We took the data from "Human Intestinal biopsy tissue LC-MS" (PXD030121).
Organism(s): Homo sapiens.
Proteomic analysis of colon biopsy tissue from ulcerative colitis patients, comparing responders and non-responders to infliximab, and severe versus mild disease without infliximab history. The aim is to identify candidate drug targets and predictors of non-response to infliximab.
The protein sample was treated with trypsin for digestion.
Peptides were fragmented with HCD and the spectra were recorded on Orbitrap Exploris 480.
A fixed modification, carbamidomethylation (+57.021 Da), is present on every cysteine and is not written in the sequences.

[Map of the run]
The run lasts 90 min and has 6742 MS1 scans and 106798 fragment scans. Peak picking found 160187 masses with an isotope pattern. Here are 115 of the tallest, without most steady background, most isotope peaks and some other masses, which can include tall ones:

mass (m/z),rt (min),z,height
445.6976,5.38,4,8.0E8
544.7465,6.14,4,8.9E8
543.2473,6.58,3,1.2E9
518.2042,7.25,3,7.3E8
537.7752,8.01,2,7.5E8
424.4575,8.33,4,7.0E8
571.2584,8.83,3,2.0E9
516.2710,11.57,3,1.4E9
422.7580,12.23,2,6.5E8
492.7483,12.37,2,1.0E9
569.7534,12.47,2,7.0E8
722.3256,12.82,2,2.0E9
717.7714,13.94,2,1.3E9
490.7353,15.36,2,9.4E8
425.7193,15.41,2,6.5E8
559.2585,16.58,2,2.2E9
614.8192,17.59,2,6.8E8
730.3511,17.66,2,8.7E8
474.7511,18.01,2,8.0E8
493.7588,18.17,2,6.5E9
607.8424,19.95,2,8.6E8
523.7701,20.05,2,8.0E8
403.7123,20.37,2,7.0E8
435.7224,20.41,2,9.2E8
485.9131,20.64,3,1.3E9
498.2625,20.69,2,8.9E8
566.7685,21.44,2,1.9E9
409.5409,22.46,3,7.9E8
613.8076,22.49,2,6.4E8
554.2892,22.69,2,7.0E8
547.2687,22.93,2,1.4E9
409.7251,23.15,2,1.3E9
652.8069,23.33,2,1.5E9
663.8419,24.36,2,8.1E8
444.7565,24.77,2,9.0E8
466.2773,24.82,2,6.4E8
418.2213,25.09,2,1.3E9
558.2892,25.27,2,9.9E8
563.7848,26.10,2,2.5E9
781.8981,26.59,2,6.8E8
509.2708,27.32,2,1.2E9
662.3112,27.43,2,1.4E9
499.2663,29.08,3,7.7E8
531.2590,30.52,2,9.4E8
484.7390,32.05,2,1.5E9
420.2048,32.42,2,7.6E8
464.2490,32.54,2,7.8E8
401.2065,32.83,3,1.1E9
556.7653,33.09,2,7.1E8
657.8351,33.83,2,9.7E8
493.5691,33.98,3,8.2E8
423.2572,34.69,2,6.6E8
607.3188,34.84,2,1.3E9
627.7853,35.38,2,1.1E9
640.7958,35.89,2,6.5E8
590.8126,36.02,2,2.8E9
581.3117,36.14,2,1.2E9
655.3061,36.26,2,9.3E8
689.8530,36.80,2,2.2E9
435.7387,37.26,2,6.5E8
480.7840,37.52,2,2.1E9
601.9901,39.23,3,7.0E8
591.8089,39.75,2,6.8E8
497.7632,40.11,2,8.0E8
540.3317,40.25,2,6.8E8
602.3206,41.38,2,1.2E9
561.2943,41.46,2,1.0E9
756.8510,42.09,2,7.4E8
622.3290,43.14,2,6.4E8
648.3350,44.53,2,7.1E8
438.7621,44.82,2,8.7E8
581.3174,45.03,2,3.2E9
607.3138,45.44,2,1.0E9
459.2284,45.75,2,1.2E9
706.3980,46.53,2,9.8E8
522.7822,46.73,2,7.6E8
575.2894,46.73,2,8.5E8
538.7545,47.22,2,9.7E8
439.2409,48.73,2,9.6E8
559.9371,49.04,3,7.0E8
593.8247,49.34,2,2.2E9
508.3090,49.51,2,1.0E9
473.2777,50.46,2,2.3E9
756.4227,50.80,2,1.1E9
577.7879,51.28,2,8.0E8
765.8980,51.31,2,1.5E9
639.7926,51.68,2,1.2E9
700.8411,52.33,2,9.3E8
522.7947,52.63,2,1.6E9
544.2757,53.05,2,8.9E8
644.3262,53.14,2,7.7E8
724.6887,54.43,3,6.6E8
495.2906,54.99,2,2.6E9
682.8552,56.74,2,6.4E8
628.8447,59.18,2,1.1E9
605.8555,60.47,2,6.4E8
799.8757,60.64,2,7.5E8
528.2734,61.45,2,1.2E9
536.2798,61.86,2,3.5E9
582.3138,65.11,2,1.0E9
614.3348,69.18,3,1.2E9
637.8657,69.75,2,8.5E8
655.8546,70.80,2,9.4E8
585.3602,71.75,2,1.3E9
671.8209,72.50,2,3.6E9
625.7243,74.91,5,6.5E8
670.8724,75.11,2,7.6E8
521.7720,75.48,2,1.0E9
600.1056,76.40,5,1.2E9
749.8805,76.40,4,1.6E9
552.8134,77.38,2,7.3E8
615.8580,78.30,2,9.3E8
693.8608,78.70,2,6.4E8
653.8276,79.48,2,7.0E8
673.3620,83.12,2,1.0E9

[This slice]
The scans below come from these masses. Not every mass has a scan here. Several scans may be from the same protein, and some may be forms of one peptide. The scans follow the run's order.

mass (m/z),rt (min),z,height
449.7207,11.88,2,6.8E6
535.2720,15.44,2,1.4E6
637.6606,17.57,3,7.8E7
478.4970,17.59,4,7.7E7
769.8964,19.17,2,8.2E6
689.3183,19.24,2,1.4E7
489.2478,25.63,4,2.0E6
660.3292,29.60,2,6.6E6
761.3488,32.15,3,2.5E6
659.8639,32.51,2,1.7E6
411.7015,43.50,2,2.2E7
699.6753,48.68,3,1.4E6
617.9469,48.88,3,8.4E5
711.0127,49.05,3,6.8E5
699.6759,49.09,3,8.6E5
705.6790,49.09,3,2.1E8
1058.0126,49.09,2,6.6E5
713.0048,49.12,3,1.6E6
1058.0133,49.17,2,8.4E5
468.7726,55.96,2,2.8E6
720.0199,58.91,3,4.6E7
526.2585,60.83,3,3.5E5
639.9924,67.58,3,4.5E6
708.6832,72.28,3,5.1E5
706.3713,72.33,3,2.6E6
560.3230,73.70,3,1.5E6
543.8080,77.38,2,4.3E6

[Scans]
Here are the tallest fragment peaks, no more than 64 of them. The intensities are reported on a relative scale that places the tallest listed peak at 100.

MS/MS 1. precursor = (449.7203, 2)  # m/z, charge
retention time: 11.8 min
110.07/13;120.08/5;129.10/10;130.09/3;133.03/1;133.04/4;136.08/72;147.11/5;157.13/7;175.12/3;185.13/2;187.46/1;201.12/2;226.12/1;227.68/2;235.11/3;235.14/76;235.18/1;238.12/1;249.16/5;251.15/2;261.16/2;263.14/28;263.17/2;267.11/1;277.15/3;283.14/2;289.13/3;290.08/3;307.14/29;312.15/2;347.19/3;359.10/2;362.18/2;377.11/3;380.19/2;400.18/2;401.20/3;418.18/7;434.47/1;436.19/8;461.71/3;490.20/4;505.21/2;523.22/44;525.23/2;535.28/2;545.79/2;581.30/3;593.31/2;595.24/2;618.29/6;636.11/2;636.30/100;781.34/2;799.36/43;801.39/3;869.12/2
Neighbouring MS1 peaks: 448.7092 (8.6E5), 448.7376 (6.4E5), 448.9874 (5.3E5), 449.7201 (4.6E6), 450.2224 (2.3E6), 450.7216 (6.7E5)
Assigned peaks: y1 +K at 147.11 | y2 +C at 307.14 | y3 +E at 436.19 | y4 +S at 523.22 | y5 +L at 636.30 | y6 +Y at 799.36 | y6++ at 400.18 | b2 +VY at 263.14 | y1-H2O at 129.10 | y1-NH3 at 130.09 | y2-H2O at 289.13 | y3-H2O at 418.18 | y4-H2O at 505.21 | y5-H2O at 618.29 | a2 at 235.14 | LS internal at 201.12 | YL-CO internal at 249.16 | YL internal at 277.15 | EC internal at 290.08 | SEC-H2O internal at 359.10 | SEC internal at 377.11 | LSEC internal at 490.20 | immonium C(cam) at 133.04 | immonium Y at 136.08
Interpretation: VYLSECK, 0.99

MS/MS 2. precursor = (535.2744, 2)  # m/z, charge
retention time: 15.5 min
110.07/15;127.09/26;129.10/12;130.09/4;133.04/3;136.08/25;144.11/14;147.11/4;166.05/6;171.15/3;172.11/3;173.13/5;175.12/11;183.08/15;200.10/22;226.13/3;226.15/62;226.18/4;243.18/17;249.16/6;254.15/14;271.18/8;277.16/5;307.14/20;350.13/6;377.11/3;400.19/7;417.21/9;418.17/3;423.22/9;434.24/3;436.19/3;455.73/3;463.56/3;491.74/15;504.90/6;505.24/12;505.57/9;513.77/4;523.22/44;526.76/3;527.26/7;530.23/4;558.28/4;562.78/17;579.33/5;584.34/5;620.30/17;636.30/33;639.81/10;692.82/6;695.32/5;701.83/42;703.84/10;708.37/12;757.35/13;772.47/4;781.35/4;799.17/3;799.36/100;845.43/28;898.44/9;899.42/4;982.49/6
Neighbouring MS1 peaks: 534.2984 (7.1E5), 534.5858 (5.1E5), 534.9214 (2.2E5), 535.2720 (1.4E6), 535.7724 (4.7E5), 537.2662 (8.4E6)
Against scan 1, this peptide measures about 171.11 Da heavier. Recurring here: scan 1's y1, y2, y3, y4, y5, y6 and y6++. Moved by the same mass: that scan's b2 to 434.24 (b3 here).
Assigned peaks: y1 +K at 147.11 | y2 +C at 307.14 | y3 +E at 436.19 | y4 +S at 523.22 | y5 +L at 636.30 | y6 +Y at 799.36 | y6++ at 400.19 | y7 +V at 898.44 | b2 +K[Carbamyl]V at 271.18 | b3 +Y at 434.24 | y1-H2O at 129.10 | y1-NH3 at 130.09 | y3-H2O at 418.17 | y6-H2O at 781.35 | b2-NH3 at 254.15 | b3-NH3 at 417.21 | a1 at 144.11 | a2 at 243.18 | p-NH3++ at 526.76 | YL-CO internal at 249.16 | YL internal at 277.16 | SEC internal at 377.11 | immonium C(cam) at 133.04 | immonium Y at 136.08
Interpretation: K[Carbamyl]VYLSECK, 0.90

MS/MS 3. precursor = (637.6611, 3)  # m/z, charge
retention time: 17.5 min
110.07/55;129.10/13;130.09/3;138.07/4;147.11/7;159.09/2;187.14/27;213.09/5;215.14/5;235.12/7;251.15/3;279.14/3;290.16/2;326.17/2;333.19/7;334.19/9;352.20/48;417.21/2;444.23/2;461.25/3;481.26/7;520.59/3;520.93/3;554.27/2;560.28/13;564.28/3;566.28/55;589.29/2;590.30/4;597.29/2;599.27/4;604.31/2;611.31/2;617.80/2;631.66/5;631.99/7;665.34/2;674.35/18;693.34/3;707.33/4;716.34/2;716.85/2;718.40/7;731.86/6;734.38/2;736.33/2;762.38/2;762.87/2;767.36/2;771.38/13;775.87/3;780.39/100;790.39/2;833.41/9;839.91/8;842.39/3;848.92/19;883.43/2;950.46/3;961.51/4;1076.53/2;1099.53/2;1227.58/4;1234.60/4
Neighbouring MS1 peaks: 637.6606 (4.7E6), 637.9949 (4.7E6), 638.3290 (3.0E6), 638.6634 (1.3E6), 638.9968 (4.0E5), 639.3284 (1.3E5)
Assigned peaks: y1 +K at 147.11 | y2 +W at 333.19 | y3 +Q at 461.25 | y4 +E at 590.30 | y5 +K at 718.40 | y6 +D at 833.41 | y6++ at 417.21 | y7 +K at 961.51 | y7++ at 481.26 | y8 +D at 1076.53 | y9++ +T at 589.29 | y10 +G at 1234.60 | y10++ at 617.80 | y11++ +L at 674.35 | y12++ +D at 731.86 | y13++ +P at 780.39 | y13+++ at 520.59 | y14++ +H at 848.92 | y14+++ at 566.28 | b2 +TL at 215.14 | b3 +H at 352.20 | b5 +PD at 564.28 | b7 +LG at 734.38 | b9 +TD at 950.46 | b11++ +KD at 597.29 | y1-H2O at 129.10 | y1-NH3 at 130.09 | y3-NH3 at 444.23 | y11-H2O++ at 665.34 | y13-H2O++ at 771.38 | y14-H2O++ at 839.91 | b3-H2O at 334.19 | b13-H2O++ at 716.85 | a2 at 187.14 | p-H2O+++ at 631.66 | p-NH3+++ at 631.99 | PD internal at 213.09 | HP internal at 235.12 | LH internal at 251.15 | PDL internal at 326.17 | PDLGTD internal at 599.27 | immonium H at 110.07 | immonium W at 159.09 | y13+++ iso1 at 520.93
Interpretation: TLHPDLGTDKDKEQWK, 0.99

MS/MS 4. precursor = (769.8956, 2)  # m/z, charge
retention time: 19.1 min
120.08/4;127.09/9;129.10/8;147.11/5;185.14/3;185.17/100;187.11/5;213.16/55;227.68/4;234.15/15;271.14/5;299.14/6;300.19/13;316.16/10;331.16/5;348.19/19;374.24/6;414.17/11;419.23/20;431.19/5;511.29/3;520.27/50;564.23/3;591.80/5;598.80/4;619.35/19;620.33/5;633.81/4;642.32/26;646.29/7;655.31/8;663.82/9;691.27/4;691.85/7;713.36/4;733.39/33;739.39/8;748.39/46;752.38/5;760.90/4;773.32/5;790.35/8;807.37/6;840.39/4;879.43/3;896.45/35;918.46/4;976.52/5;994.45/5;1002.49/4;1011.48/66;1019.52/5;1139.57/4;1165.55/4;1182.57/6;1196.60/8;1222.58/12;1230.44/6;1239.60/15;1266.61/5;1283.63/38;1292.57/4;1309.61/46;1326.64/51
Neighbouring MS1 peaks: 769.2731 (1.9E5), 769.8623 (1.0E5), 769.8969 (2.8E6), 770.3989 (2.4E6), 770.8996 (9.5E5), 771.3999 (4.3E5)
Assigned peaks: y1 +K at 147.11 | y2 +S at 234.15 | y3 +N at 348.19 | y4 +A at 419.23 | y5 +T at 520.27 | y6 +V at 619.35 | y7 +N at 733.39 | y8 +Y at 896.45 | y9 +D at 1011.48 | y10 +K[Carbamyl] at 1182.57 | y10++ at 591.80 | y11 +G at 1239.60 | y12 +S at 1326.64 | y12++ at 663.82 | y13++ +V at 713.36 | b2 +IV at 213.16 | b3 +S at 300.19 | b9 at 1019.52 | y1-H2O at 129.10 | y3-NH3 at 331.16 | y8-NH3 at 879.43 | y9-NH3 at 994.45 | y10-NH3 at 1165.55 | y11-NH3 at 1222.58 | y12-NH3 at 1309.61 | y12-NH3++ at 655.31 | b5-NH3 at 511.29 | b9-NH3 at 1002.49 | a2 at 185.17 | VS internal at 187.11 | SGK[Carbamyl] internal at 316.16 | SGK[Carbamyl]D internal at 431.19
Interpretation: IVSGK[Carbamyl]DYNVTANSK, 0.90

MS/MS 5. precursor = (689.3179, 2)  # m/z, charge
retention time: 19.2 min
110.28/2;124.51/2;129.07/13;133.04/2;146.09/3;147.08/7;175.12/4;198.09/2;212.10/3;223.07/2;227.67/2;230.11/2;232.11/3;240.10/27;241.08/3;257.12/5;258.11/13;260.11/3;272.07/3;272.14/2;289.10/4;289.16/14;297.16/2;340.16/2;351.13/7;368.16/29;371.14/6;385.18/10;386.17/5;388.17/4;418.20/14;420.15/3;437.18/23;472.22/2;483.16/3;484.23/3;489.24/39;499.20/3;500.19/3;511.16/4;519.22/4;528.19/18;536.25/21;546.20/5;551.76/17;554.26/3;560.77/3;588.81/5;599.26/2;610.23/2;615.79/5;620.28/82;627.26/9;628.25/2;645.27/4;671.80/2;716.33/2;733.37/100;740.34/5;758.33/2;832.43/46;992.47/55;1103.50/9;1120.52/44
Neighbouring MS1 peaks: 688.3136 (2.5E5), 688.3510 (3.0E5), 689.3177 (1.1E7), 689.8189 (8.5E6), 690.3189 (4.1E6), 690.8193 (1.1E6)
Assigned peaks: y1 +R at 175.12 | y2 +N at 289.16 | y3 +E at 418.20 | y4 +A at 489.24 | y5 +M at 620.28 | y6 +I at 733.37 | y7 +V at 832.43 | y8 +C at 992.47 | y9 +Q at 1120.52 | y9++ at 560.77 | b2 +EQ at 258.11 | b3 +Q at 386.17 | b4 +C at 546.20 | b5 +V at 645.27 | y2-NH3 at 272.14 | y4-NH3 at 472.22 | y6-NH3 at 716.33 | y9-NH3 at 1103.50 | y9-H2O++ at 551.76 | y10-H2O++ at 615.79 | b2-H2O at 240.10 | b2-NH3 at 241.08 | b3-H2O at 368.16 | b4-H2O at 528.19 | b5-H2O at 627.26 | b6-H2O at 740.34 | a2 at 230.11 | CV-CO internal at 232.11 | QQ internal at 257.12 | CV internal at 260.11 | QC internal at 289.10 | QCV internal at 388.17 | immonium C(cam) at 133.04
Interpretation: EQQCVIMAENR, 0.99

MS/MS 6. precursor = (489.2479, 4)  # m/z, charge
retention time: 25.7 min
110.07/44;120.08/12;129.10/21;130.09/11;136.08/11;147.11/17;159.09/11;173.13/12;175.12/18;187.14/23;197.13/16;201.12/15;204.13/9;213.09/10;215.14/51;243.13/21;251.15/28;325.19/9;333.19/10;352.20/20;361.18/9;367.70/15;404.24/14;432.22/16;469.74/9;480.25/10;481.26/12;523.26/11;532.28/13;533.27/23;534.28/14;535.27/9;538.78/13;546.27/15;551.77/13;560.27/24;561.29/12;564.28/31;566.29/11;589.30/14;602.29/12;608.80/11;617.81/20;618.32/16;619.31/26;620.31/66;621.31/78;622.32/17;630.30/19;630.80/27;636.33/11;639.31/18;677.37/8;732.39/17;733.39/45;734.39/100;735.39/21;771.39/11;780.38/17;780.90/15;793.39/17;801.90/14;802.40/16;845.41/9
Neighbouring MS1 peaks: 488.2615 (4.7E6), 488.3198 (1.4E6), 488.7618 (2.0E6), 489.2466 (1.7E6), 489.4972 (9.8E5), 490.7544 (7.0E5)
Assigned peaks: y1 +K at 147.11 | y2 +W at 333.19 | y8++ at 560.27 | y10++ +GT at 639.31 | y13++ +PDL at 801.90 | y15+++ +LH at 618.32 | b2 +TL at 215.14 | b3 +H at 352.20 | b5 +PD at 564.28 | b6 +L at 677.37 | b7 +G at 734.39 | b7++ at 367.70 | y1-H2O at 129.10 | y1-NH3 at 130.09 | y8-NH3++ at 551.77 | y9-NH3++ at 602.29 | y10-H2O++ at 630.30 | y10-NH3++ at 630.80 | y13-NH3++ at 793.39 | b2-H2O at 197.13 | b5-H2O at 546.27 | b14-H2O++ at 802.40 | a2 at 187.14 | PD internal at 213.09 | LH internal at 251.15 | immonium H at 110.07 | immonium W at 159.09
Interpretation: TLHPDLGTDKDK[Carbamyl]EQWK, 0.40; else TLHPDLGTDK[Carbamyl]DKEQWK, 0.30
Positional isomers that this scan does not fully resolve.

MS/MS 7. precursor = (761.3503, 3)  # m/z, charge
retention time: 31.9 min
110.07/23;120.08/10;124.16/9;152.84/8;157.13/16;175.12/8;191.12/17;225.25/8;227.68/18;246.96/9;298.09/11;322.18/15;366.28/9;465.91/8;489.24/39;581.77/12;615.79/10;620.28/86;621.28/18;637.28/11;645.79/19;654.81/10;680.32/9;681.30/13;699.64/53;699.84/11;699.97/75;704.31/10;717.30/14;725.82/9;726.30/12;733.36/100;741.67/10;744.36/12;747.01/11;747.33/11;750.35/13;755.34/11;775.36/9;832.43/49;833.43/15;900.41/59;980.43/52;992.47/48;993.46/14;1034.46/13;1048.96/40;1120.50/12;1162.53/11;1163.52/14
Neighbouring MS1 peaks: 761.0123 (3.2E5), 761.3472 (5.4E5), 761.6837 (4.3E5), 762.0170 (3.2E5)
Assigned peaks: y1 +R at 175.12 | y4 +AEN at 489.24 | y5 +M at 620.28 | y6 +I at 733.36 | y7 +V at 832.43 | y8 +C at 992.47 | b8 at 1034.46 | b9 +Q at 1162.53 | b9++ at 581.77 | b10++ +Q at 645.79 | b11++ +C at 725.82 | b12++ +V at 775.36 | y10-H2O++ at 615.79 | y11-H2O++ at 680.32 | b6-NH3 at 717.30 | b10-NH3++ at 637.28 | a2 at 191.12 | p-H2O+++ at 755.34 | immonium H at 110.07 | immonium F at 120.08 | b9 iso1 at 1163.52
Interpretation: AFQYHSK[Carbamyl]EQQCVIMAENR, 0.35

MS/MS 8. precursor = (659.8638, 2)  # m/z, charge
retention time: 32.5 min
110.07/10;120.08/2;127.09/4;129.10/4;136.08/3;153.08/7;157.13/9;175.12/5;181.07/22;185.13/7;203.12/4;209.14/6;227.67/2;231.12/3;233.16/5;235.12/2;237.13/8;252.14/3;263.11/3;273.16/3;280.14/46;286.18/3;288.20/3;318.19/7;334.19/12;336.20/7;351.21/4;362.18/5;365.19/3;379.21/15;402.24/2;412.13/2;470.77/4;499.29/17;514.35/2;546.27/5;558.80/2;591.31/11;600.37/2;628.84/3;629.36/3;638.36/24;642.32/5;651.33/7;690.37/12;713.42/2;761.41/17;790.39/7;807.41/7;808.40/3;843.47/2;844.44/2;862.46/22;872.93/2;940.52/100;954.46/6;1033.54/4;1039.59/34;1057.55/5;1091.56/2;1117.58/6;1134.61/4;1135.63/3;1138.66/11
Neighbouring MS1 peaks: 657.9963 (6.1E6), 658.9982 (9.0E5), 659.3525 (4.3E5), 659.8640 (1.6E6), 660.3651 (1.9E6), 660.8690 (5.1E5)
Assigned peaks: y1 +R at 175.12 | y2 +L at 288.20 | y5 +SSE at 591.31 | y6 +V at 690.37 | y7 +A at 761.41 | y8 +T at 862.46 | y9 +K[Carbamyl] at 1033.54 | y10 +T at 1134.61 | b2 +AI at 185.13 | b3 +T at 286.18 | b6 +K[Carbamyl]TA at 629.36 | y8-H2O at 844.44 | y10-NH3 at 1117.58 | y10-H2O++ at 558.80 | a2 at 157.13
Interpretation: AITK[Carbamyl]TAVSSELR, 0.90

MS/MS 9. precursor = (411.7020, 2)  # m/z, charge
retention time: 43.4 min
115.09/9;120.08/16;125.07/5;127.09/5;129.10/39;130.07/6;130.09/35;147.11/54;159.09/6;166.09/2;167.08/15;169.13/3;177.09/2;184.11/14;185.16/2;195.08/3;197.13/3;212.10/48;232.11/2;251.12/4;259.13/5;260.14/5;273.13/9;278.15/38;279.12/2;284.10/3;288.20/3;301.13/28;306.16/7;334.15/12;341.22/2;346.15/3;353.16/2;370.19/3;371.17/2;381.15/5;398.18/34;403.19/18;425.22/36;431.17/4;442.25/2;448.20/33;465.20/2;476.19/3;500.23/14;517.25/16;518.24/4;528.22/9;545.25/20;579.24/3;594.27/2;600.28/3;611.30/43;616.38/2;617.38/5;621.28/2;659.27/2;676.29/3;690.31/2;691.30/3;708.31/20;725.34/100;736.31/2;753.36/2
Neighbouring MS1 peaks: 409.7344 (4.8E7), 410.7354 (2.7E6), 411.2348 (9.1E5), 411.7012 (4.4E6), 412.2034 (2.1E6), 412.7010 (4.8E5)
Assigned peaks: nothing assigned
Interpretation: none found

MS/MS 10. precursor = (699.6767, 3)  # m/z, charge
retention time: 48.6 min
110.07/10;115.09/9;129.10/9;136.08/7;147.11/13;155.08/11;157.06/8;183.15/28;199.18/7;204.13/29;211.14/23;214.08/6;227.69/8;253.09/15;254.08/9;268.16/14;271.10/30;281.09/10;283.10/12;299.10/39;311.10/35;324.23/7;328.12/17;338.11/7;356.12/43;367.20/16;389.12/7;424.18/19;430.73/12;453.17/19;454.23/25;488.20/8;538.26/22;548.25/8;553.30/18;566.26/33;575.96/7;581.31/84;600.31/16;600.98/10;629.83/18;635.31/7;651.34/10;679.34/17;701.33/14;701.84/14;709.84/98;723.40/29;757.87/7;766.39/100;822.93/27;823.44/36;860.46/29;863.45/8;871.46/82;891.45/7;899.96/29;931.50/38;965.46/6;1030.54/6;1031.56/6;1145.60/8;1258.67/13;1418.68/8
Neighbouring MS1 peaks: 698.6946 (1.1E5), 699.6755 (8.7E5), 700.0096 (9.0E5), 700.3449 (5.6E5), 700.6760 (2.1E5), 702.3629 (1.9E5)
Assigned peaks: y1 +K at 147.11 | y2 +G at 204.13 | y3 +Y at 367.20 | y4 +S at 454.23 | y5 +V at 553.30 | y7 +GI at 723.40 | y8 +H at 860.46 | y8++ at 430.73 | y9 +A at 931.50 | y12++ +NNV at 629.83 | y13 +C at 1418.68 | y13++ at 709.84 | y14++ +L at 766.39 | y15++ +L at 822.93 | y16++ +P at 871.46 | y17++ +G at 899.96 | b4 at 299.10 | b5 +G at 356.12 | b6 +P at 453.17 | b7 +L at 566.26 | b8 +L at 679.34 | y1-H2O at 129.10 | y13-NH3++ at 701.33 | y14-NH3++ at 757.87 | y17-NH3++ at 891.45 | b4-H2O at 281.09 | b5-H2O at 338.11 | b7-H2O at 548.25 | a3 at 214.08 | a4 at 271.10 | a5 at 328.12 | a7 at 538.26 | GP internal at 155.08 | PL-CO internal at 183.15 | PL internal at 211.14 | GPL internal at 268.16 | CNN internal at 389.12 | immonium H at 110.07 | immonium Y at 136.08 | y13-NH3++ iso1 at 701.84 | y15++ iso1 at 823.44
Interpretation: GD[Dehydrated]SGGPLLCNNVAHGIVSYGK, 0.55; else GDS[Dehydrated]GGPLLCNNVAHGIVSYGK, 0.35
Positional isomers that this scan does not fully resolve.

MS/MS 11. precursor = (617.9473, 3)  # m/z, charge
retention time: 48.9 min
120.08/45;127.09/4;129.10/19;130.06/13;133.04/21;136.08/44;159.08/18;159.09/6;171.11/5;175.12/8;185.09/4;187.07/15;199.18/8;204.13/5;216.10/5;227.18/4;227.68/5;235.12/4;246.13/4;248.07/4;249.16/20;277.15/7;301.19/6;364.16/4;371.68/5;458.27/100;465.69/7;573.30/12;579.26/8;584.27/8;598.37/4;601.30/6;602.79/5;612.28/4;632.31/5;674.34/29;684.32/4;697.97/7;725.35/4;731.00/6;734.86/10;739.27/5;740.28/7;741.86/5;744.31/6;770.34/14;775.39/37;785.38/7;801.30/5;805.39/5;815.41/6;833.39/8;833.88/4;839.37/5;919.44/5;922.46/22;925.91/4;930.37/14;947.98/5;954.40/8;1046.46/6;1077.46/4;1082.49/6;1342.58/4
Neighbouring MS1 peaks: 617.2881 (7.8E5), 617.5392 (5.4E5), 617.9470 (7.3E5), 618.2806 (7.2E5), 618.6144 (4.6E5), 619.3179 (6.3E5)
Assigned peaks: y1 +R at 175.12 | y4 +PSV at 458.27 | y5 +D at 573.30 | y6 +T at 674.34 | y7 +T at 775.39 | y8 +F at 922.46 | y9 +C at 1082.49 | y14++ at 833.39 | b2 +DA at 187.07 | b6 at 584.27 | b7 +W at 770.34 | b8 +C at 930.37 | b8++ at 465.69 | b15++ at 839.37 | a2 at 159.08 | p-NH3+++ at 612.28 | PS internal at 185.09 | immonium F at 120.08 | immonium C(cam) at 133.04 | immonium W at 159.09
Interpretation: DADKGPWCFTTDPSVR, 0.99

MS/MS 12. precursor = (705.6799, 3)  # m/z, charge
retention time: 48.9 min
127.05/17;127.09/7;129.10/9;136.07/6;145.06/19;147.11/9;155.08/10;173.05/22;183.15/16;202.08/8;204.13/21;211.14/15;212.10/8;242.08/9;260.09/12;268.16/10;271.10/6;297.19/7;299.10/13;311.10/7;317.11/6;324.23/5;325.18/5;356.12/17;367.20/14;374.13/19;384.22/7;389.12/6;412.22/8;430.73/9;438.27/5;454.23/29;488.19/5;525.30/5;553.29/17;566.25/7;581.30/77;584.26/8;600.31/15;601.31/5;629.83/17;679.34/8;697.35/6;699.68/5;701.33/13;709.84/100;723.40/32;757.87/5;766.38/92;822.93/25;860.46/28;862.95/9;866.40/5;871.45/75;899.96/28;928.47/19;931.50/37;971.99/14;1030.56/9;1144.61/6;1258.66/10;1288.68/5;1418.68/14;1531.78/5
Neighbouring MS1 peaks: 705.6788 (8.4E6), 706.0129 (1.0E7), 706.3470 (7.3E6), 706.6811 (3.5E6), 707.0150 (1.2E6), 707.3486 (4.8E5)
Assigned peaks: y1 +K at 147.11 | y2 +G at 204.13 | y3 +Y at 367.20 | y4 +S at 454.23 | y5 +V at 553.29 | y7 +GI at 723.40 | y8 +H at 860.46 | y8++ at 430.73 | y9 +A at 931.50 | y10 +V at 1030.56 | y11 +N at 1144.61 | y12 +N at 1258.66 | y12++ at 629.83 | y13 +C at 1418.68 | y13++ at 709.84 | y14++ +L at 766.38 | y15++ +L at 822.93 | y16++ +P at 871.45 | y17++ +G at 899.96 | y18++ +G at 928.47 | y19++ +S at 971.99 | b2 +GD at 173.05 | b3 +S at 260.09 | b4 +G at 317.11 | b5 +G at 374.13 | b7 +PL at 584.26 | b8 +L at 697.35 | y1-H2O at 129.10 | y13-NH3++ at 701.33 | y14-NH3++ at 757.87 | y16-NH3++ at 862.95 | b3-H2O at 242.08 | b4-H2O at 299.10 | b5-H2O at 356.12 | b7-H2O at 566.25 | b8-H2O at 679.34 | a2 at 145.06 | p-H2O+++ at 699.68 | GP-CO internal at 127.09 | GP internal at 155.08 | PL-CO internal at 183.15 | SGG internal at 202.08 | PL internal at 211.14 | GGP internal at 212.10 | GPL internal at 268.16 | PLL internal at 324.23 | GGPL internal at 325.18 | CNN internal at 389.12 | CNNV internal at 488.19 | immonium Y at 136.07
Interpretation: GDSGGPLLCNNVAHGIVSYGK, 0.99

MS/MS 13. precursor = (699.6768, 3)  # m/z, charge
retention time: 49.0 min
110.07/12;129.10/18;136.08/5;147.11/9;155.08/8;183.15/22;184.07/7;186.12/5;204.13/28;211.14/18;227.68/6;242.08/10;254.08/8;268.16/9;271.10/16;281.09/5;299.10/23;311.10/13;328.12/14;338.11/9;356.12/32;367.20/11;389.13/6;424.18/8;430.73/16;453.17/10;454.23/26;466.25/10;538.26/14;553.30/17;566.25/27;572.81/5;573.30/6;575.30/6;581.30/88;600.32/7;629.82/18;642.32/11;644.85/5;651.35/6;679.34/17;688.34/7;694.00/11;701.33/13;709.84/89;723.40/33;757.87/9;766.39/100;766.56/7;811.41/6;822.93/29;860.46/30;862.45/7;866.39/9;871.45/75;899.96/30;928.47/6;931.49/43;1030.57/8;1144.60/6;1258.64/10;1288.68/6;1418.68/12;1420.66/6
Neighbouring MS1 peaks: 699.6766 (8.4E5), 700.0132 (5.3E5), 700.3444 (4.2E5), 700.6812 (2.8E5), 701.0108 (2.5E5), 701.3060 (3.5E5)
Relative to scan 12, this peptide measures about 18.01 Da lighter. Recurring here: scan 12's y12++, y13, y13++, y14++, y15++, y16++, y17++ and y18++. Shifted by that mass: that scan's b3 to 242.08, b4 to 299.10, b5 to 356.12, b7 to 566.25, b8 to 679.34.
Assigned peaks: y1 +K at 147.11 | y2 +G at 204.13 | y3 +Y at 367.20 | y4 +S at 454.23 | y5 +V at 553.30 | y7 +GI at 723.40 | y8 +H at 860.46 | y8++ at 430.73 | y9 +A at 931.49 | y9++ at 466.25 | y10 +V at 1030.57 | y11 +N at 1144.60 | y11++ at 572.81 | y12 +N at 1258.64 | y12++ at 629.82 | y13 +C at 1418.68 | y13++ at 709.84 | y14++ +L at 766.39 | y15++ +L at 822.93 | y16++ +P at 871.45 | y17++ +G at 899.96 | y18++ +G at 928.47 | b3 +GD[Dehydrated]S at 242.08 | b4 +G at 299.10 | b5 +G at 356.12 | b6 +P at 453.17 | b7 +L at 566.25 | b8 +L at 679.34 | y1-H2O at 129.10 | y2-H2O at 186.12 | y13-NH3++ at 701.33 | y14-NH3++ at 757.87 | y16-H2O++ at 862.45 | b4-H2O at 281.09 | b5-H2O at 338.11 | a4 at 271.10 | a5 at 328.12 | a7 at 538.26 | a8 at 651.35 | p-NH3+++ at 694.00 | GP internal at 155.08 | PL-CO internal at 183.15 | PL internal at 211.14 | GPL internal at 268.16 | CNN internal at 389.13 | immonium H at 110.07 | immonium Y at 136.08
Interpretation: GD[Dehydrated]SGGPLLCNNVAHGIVSYGK, 0.55; else GDS[Dehydrated]GGPLLCNNVAHGIVSYGK, 0.35
Positional isomers that this scan does not fully resolve.

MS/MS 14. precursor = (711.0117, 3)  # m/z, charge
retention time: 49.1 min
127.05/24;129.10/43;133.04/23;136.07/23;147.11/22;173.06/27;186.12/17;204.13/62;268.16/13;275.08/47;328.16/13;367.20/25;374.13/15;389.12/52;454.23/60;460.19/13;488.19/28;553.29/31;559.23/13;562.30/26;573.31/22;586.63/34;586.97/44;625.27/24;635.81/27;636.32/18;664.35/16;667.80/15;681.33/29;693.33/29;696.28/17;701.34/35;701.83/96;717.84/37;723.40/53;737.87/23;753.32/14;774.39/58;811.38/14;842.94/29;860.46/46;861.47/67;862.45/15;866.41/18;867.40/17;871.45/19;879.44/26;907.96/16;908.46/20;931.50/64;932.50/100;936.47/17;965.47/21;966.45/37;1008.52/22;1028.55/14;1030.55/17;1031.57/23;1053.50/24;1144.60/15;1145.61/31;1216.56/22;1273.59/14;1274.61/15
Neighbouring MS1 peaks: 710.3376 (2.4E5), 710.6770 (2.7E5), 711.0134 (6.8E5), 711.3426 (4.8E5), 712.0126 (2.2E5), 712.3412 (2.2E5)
Assigned peaks: nothing assigned
Interpretation: no confident match

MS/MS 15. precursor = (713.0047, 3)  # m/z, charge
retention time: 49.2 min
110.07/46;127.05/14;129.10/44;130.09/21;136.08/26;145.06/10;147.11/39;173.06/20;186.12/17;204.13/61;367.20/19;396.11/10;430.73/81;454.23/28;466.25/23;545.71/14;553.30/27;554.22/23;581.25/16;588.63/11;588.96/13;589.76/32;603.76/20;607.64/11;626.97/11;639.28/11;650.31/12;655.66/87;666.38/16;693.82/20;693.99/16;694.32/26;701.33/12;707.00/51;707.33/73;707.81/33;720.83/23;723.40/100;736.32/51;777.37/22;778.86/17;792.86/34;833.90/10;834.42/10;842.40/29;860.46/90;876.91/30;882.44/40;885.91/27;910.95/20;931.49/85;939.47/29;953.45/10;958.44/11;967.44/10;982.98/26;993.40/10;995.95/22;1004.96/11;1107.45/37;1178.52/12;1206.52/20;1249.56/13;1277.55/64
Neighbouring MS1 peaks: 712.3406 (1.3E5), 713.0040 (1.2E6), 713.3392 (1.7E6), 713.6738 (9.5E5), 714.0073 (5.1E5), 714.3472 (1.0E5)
Assigned peaks: nothing assigned
Interpretation: unknown

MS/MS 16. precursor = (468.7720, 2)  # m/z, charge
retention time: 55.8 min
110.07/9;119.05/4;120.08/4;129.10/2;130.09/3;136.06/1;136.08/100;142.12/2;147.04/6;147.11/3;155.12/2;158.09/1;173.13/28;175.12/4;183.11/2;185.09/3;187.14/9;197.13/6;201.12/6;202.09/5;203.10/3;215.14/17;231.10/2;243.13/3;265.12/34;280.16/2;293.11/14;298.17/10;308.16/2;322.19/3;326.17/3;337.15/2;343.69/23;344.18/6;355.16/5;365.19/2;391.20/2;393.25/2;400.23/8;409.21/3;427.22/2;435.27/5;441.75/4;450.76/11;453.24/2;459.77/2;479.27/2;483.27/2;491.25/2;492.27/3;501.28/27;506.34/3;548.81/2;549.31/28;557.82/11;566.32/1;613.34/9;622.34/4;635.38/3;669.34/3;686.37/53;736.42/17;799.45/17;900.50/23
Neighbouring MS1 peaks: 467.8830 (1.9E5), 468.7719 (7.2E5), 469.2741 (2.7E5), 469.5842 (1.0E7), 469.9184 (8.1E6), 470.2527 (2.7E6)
Assigned peaks: y1 +K at 147.11 | y3 +FV at 393.25 | y4 +L at 506.34 | y5 +E at 635.38 | y6 +T at 736.42 | b2 +SL at 201.12 | y1-H2O at 129.10 | y1-NH3 at 130.09 | b2-H2O at 183.11 | a2 at 173.13 | p-H2O++ at 459.77 | immonium F at 120.08
Interpretation: SLTELFVK, 0.90
Probably mixed in: YEITTIHNLFR (3+, m/z 469.58): y1 at 175.12 | b2 at 293.11 | y2 at 322.19 | y3 at 435.27 | y4 at 549.31 | y5 at 686.37 | y6 at 799.45 | y7 at 900.50

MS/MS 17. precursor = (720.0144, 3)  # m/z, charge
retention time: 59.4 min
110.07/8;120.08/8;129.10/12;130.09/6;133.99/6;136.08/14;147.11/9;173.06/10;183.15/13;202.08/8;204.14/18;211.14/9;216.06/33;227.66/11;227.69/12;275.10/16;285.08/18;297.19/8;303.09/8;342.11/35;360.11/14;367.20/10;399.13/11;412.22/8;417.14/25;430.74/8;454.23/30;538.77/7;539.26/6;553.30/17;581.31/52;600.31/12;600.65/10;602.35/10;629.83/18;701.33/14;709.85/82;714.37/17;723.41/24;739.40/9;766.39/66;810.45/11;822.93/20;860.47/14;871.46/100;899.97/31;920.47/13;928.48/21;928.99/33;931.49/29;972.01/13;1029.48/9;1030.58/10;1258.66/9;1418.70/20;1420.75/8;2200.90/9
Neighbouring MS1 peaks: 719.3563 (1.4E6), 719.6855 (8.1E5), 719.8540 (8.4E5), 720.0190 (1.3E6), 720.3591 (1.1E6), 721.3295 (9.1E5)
Compared with scan 12, this peptide measures about 43.00 Da heavier. Recurring here: that scan's y13, y13++, y14++, y15++, y16++, y17++, y18++ and y19++. Shifted by that mass: that scan's b2 to 216.06, b3 to 303.09, b4 to 360.11, b5 to 417.14.
Assigned peaks: y1 +K at 147.11 | y2 +G at 204.14 | y3 +Y at 367.20 | y4 +S at 454.23 | y5 +V at 553.30 | y7 +GI at 723.41 | y8 +H at 860.47 | y8++ at 430.74 | y9 +A at 931.49 | y10 +V at 1030.58 | y12 +NN at 1258.66 | y12++ at 629.83 | y13 +C at 1418.70 | y13++ at 709.85 | y14++ +L at 766.39 | y15++ +L at 822.93 | y16++ +P at 871.46 | y17++ +G at 899.97 | y18++ +G at 928.48 | y19++ +S at 972.01 | b2 +[Carbamyl]-GD at 216.06 | b3 +S at 303.09 | b4 +G at 360.11 | b5 +G at 417.14 | y1-H2O at 129.10 | y1-NH3 at 130.09 | y13-NH3++ at 701.33 | b3-H2O at 285.08 | b4-H2O at 342.11 | b5-H2O at 399.13 | a3 at 275.10 | PL-CO internal at 183.15 | SGG internal at 202.08 | PL internal at 211.14 | immonium H at 110.07 | immonium Y at 136.08
Interpretation: [Carbamyl]-GDSGGPLLCNNVAHGIVSYGK, 0.85

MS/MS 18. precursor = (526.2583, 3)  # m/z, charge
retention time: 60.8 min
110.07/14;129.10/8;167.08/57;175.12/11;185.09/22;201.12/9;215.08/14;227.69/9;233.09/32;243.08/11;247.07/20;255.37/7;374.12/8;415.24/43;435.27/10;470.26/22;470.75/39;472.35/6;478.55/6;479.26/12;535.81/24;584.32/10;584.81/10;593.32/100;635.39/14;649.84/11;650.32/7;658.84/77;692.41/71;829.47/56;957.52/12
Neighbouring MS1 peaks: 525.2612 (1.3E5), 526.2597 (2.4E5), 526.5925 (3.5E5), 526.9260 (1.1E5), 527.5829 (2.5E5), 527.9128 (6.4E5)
Assigned peaks: y1 +R at 175.12 | y3 +FL at 435.27 | y5 +SL at 635.39 | y6 +G at 692.41 | y7 +H at 829.47 | y7++ at 415.24 | y8 +Q at 957.52 | y8++ at 479.26 | y9++ +L at 535.81 | y10++ +D at 593.32 | y11++ +M at 658.84 | y8-H2O++ at 470.26 | y8-NH3++ at 470.75 | y10-H2O++ at 584.32 | y10-NH3++ at 584.81 | y11-H2O++ at 649.84 | y11-NH3++ at 650.32 | b2-H2O at 243.08 | b3-H2O at 374.12 | a2 at 233.09 | SL internal at 201.12 | MD internal at 247.07 | immonium H at 110.07
Interpretation: EMMDLQHGSLFLR, 0.99

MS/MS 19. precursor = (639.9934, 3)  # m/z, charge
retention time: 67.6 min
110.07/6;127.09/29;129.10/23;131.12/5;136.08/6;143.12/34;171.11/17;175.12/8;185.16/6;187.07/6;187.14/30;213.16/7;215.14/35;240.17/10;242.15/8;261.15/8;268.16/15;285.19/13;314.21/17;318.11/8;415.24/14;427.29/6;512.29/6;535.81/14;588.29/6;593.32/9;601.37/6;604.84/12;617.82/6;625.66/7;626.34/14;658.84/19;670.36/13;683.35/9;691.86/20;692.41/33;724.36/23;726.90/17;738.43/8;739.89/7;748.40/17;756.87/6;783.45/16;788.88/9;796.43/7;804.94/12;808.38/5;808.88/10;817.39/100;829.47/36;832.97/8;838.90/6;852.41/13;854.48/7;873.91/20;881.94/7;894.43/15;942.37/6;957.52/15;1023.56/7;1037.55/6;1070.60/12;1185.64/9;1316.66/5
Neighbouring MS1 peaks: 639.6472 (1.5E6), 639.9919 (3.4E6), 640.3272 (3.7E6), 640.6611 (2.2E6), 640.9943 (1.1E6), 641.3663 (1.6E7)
Compared with scan 18, this peptide measures about 341.21 Da heavier. Shared peaks include that scan's y1, y6, y7, y7++, y8, y9++, y10++ and y11++.
Assigned peaks: y1 +R at 175.12 | y6 at 692.41 | y7 +H at 829.47 | y7++ at 415.24 | y8 +Q at 957.52 | y9 +L at 1070.60 | y9++ at 535.81 | y10 +D at 1185.64 | y10++ at 593.32 | y11 +M at 1316.66 | y11++ at 658.84 | y12++ +M at 724.36 | y13++ +E at 788.88 | y14++ +G at 817.39 | b2 +LK[Carbamyl] at 285.19 | y14-H2O++ at 808.38 | y14-NH3++ at 808.88 | y15-NH3++ at 894.43 | b2-NH3 at 268.16 | GE internal at 187.07 | LQ internal at 242.15 | GEM internal at 318.11 | immonium H at 110.07
Interpretation: LK[Carbamyl]GEMMDLQHGSLFLR, 0.90

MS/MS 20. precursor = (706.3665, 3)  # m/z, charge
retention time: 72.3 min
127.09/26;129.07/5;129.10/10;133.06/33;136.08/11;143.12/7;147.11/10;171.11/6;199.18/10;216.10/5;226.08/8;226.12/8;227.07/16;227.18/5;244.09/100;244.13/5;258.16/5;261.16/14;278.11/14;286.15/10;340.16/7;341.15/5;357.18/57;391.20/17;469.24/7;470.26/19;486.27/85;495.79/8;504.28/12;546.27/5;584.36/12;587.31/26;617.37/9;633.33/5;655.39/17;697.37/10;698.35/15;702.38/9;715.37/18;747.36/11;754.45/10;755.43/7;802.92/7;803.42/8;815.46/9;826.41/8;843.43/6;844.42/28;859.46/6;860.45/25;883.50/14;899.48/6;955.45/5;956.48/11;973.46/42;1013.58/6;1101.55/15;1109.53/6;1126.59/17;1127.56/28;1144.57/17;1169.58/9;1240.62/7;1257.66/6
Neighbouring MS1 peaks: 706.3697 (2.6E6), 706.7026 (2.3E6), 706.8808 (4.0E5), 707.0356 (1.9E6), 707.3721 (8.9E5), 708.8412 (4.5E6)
Assigned peaks: y1 +K at 147.11 | y2 +N at 261.16 | y4 +PQ at 486.27 | y5 +T at 587.31 | y6 +Q at 715.37 | y7 +E at 844.42 | y8 +E at 973.46 | y9 +K[Carbamyl] at 1144.57 | y10 +L at 1257.66 | b2 +DQ at 244.09 | b3 +L at 357.18 | b4 +I at 470.26 | b5 +Y at 633.33 | b6 +N at 747.36 | b7 +L at 860.45 | y1-H2O at 129.10 | y2-NH3 at 244.13 | y4-NH3 at 469.24 | y6-H2O at 697.37 | y6-NH3 at 698.35 | y7-H2O at 826.41 | y8-H2O at 955.45 | y10-NH3 at 1240.62 | b2-H2O at 226.08 | b2-NH3 at 227.07 | b7-NH3 at 843.43 | a2 at 216.10 | LI-CO internal at 199.18 | PQ internal at 226.12 | LI internal at 227.18 | YN internal at 278.11 | PQN internal at 340.16 | IYN internal at 391.20 | LIYN internal at 504.28 | immonium Y at 136.08
Interpretation: DQLIYNLLK[Carbamyl]EEQTPQNK, 0.90

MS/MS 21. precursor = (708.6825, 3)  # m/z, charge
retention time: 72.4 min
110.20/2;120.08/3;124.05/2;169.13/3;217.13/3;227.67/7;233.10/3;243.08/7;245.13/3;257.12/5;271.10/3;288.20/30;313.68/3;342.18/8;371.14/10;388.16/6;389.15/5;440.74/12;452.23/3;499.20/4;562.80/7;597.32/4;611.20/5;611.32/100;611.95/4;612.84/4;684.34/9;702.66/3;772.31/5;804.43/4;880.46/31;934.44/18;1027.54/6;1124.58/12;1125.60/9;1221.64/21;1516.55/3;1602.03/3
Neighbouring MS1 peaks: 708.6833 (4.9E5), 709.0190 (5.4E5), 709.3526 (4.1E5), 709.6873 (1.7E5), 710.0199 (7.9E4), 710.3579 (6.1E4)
Assigned peaks: y2 +IR at 288.20 | y5 +GHD at 597.32 | y6 +S at 684.34 | y8 +PV at 880.46 | y8++ at 440.74 | y9 +F at 1027.54 | y10 +P at 1124.58 | y10++ at 562.80 | y11 +P at 1221.64 | y11++ at 611.32 | y14++ +WSI at 804.43 | b3 +EMQ at 389.15 | b2-H2O at 243.08 | b3-H2O at 371.14 | b4-H2O at 499.20 | b6-H2O at 772.31 | a2 at 233.10 | PF-CO internal at 217.13 | PF internal at 245.13 | QQ internal at 257.12 | PPF internal at 342.18 | immonium F at 120.08
Interpretation: EMQQWSIPPFPVSGHDIR, 0.99

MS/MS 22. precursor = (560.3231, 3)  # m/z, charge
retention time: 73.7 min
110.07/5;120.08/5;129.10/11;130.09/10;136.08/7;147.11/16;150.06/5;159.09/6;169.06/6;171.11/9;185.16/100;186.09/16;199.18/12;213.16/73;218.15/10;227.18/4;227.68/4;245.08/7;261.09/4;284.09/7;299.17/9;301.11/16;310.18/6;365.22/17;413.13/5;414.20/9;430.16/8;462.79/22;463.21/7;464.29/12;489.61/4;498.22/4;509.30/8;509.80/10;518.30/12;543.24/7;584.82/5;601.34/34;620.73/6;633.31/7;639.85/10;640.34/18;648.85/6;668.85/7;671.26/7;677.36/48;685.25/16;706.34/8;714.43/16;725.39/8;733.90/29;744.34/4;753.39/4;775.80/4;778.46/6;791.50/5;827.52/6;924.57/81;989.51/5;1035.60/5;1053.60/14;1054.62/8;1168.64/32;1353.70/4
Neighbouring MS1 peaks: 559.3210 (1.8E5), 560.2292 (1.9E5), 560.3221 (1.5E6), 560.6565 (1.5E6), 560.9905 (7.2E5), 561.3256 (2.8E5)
Assigned peaks: y1 +K at 147.11 | y2 +A at 218.15 | y3 +F at 365.22 | y4 +V at 464.29 | y5 +H at 601.34 | y6 +I at 714.43 | y7 +L at 827.52 | y8 +P at 924.57 | y8++ at 462.79 | y9 +E at 1053.60 | y10 +D at 1168.64 | y10++ at 584.82 | y11++ +Q at 648.85 | y12 +G at 1353.70 | y12++ at 677.36 | y13++ +L at 733.90 | y13+++ at 489.61 | b2 +VL at 213.16 | y1-H2O at 129.10 | y1-NH3 at 130.09 | y9-H2O at 1035.60 | y9-H2O++ at 518.30 | y11-H2O++ at 639.85 | y11-NH3++ at 640.34 | y12-NH3++ at 668.85 | y13-NH3++ at 725.39 | a2 at 185.16 | LG internal at 171.11 | GQ internal at 186.09 | LL-CO internal at 199.18 | LL internal at 227.18 | DE internal at 245.08 | LGQ internal at 299.17 | GQD internal at 301.11 | LGQD internal at 414.20 | GQDE internal at 430.16 | immonium H at 110.07 | immonium F at 120.08
Interpretation: VLLGQDEPLIHVFAK, 0.99

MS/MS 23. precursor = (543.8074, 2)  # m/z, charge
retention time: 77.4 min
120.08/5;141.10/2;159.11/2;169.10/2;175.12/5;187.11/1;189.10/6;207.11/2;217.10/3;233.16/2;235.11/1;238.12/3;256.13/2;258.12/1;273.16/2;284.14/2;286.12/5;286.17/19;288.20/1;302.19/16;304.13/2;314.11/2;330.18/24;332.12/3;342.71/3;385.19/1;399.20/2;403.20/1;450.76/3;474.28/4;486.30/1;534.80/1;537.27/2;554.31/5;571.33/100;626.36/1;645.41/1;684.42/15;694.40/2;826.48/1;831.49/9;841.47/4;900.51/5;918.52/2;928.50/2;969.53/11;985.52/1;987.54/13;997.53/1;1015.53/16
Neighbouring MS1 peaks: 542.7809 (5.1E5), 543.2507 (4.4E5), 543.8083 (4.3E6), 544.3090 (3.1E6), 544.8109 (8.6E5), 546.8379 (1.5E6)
Assigned peaks: y1 +R at 175.12 | y2 +I at 288.20 | y3 +W at 474.28 | y4 +P at 571.33 | y4++ at 286.17 | y5 +L at 684.42 | y5++ at 342.71 | y6 +F at 831.49 | y7 +S[Dehydrated] at 900.51 | y7++ at 450.76 | y8 +S at 987.54 | b2 +VS at 187.11 | b3 +S[Dehydrated] at 256.13 | b4 +F at 403.20 | y4-NH3 at 554.31 | y8-H2O at 969.53 | b2-H2O at 169.10 | b3-H2O at 238.12 | b4-H2O at 385.19 | a2 at 159.11 | p-H2O++ at 534.80 | S[Dehydrated]F-CO internal at 189.10 | S[Dehydrated]F internal at 217.10 | PW internal at 284.14 | SS[Dehydrated]F-H2O internal at 286.12 | SS[Dehydrated]F internal at 304.13 | S[Dehydrated]FL internal at 330.18 | immonium F at 120.08
Interpretation: VSS[Dehydrated]FLPWIR, 0.85

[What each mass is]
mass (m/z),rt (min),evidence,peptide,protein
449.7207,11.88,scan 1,VYLSECK,PLG
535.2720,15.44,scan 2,K[Carbamyl]VYLSECK,PLG
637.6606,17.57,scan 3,TLHPDLGTDKDKEQWK,LDHA
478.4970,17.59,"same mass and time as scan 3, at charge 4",TLHPDLGTDKDKEQWK,LDHA
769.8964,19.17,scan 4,IVSGK[Carbamyl]DYNVTANSK,LDHA
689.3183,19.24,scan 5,EQQCVIMAENR,PLG (or a close relative)
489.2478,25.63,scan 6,TLHPDLGTDKDK[Carbamyl]EQWK (only a guess),"LDHA, if the peptide is right"
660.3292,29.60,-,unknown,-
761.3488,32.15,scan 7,AFQYHSK[Carbamyl]EQQCVIMAENR (only a guess),"PLG (or a close relative), if the peptide is right"
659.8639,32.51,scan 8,AITK[Carbamyl]TAVSSELR,UGGT1
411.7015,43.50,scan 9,unknown,-
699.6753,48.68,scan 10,GD[Dehydrated]SGGPLLCNNVAHGIVSYGK (site uncertain),CTSG
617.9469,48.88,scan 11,DADKGPWCFTTDPSVR,PLG
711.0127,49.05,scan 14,unknown,-
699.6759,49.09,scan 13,GD[Dehydrated]SGGPLLCNNVAHGIVSYGK (site uncertain),CTSG
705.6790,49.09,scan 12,GDSGGPLLCNNVAHGIVSYGK,CTSG
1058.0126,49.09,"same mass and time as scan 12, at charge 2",GDSGGPLLCNNVAHGIVSYGK,CTSG
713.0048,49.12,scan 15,unknown,-
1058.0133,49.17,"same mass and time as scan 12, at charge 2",GDSGGPLLCNNVAHGIVSYGK,CTSG
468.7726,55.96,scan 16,SLTELFVK,TRNT1
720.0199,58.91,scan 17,[Carbamyl]-GDSGGPLLCNNVAHGIVSYGK,CTSG
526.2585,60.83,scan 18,EMMDLQHGSLFLR,LDHA
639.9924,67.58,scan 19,LK[Carbamyl]GEMMDLQHGSLFLR,LDHA
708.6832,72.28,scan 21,EMQQWSIPPFPVSGHDIR,TRNT1
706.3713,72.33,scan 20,DQLIYNLLK[Carbamyl]EEQTPQNK,LDHA
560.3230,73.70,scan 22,VLLGQDEPLIHVFAK,PSMG3
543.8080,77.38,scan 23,VSS[Dehydrated]FLPWIR,CTSG

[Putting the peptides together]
- Scans 1, 2, 5 and 11: 4 peptides of Plasminogen (PLG, P00747). These scans cover residues 70-80, 97-104 and 430-445 of its 810 residues. 1 of the peptides could also come from a close relative. Scan 7 may belong here too.
- Scans 3, 4, 18, 19 and 20: 5 peptides of L-lactate dehydrogenase A chain (LDHA, P00338). These scans cover residues 6-22, 58-73, 77-90 and 213-228 of its 332 residues. Scan 6 may belong here too.
- Scans 10, 12, 13, 17 and 23: 2 peptides of Cathepsin G (CTSG, P08311). These scans cover residues 199-219 and 231-239 of its 255 residues.
- Scans 16 and 21: 2 peptides of CCA tRNA nucleotidyltransferase 1, mitochondrial (TRNT1, Q96Q11). These scans cover residues 47-54 and 377-394 of its 434 residues.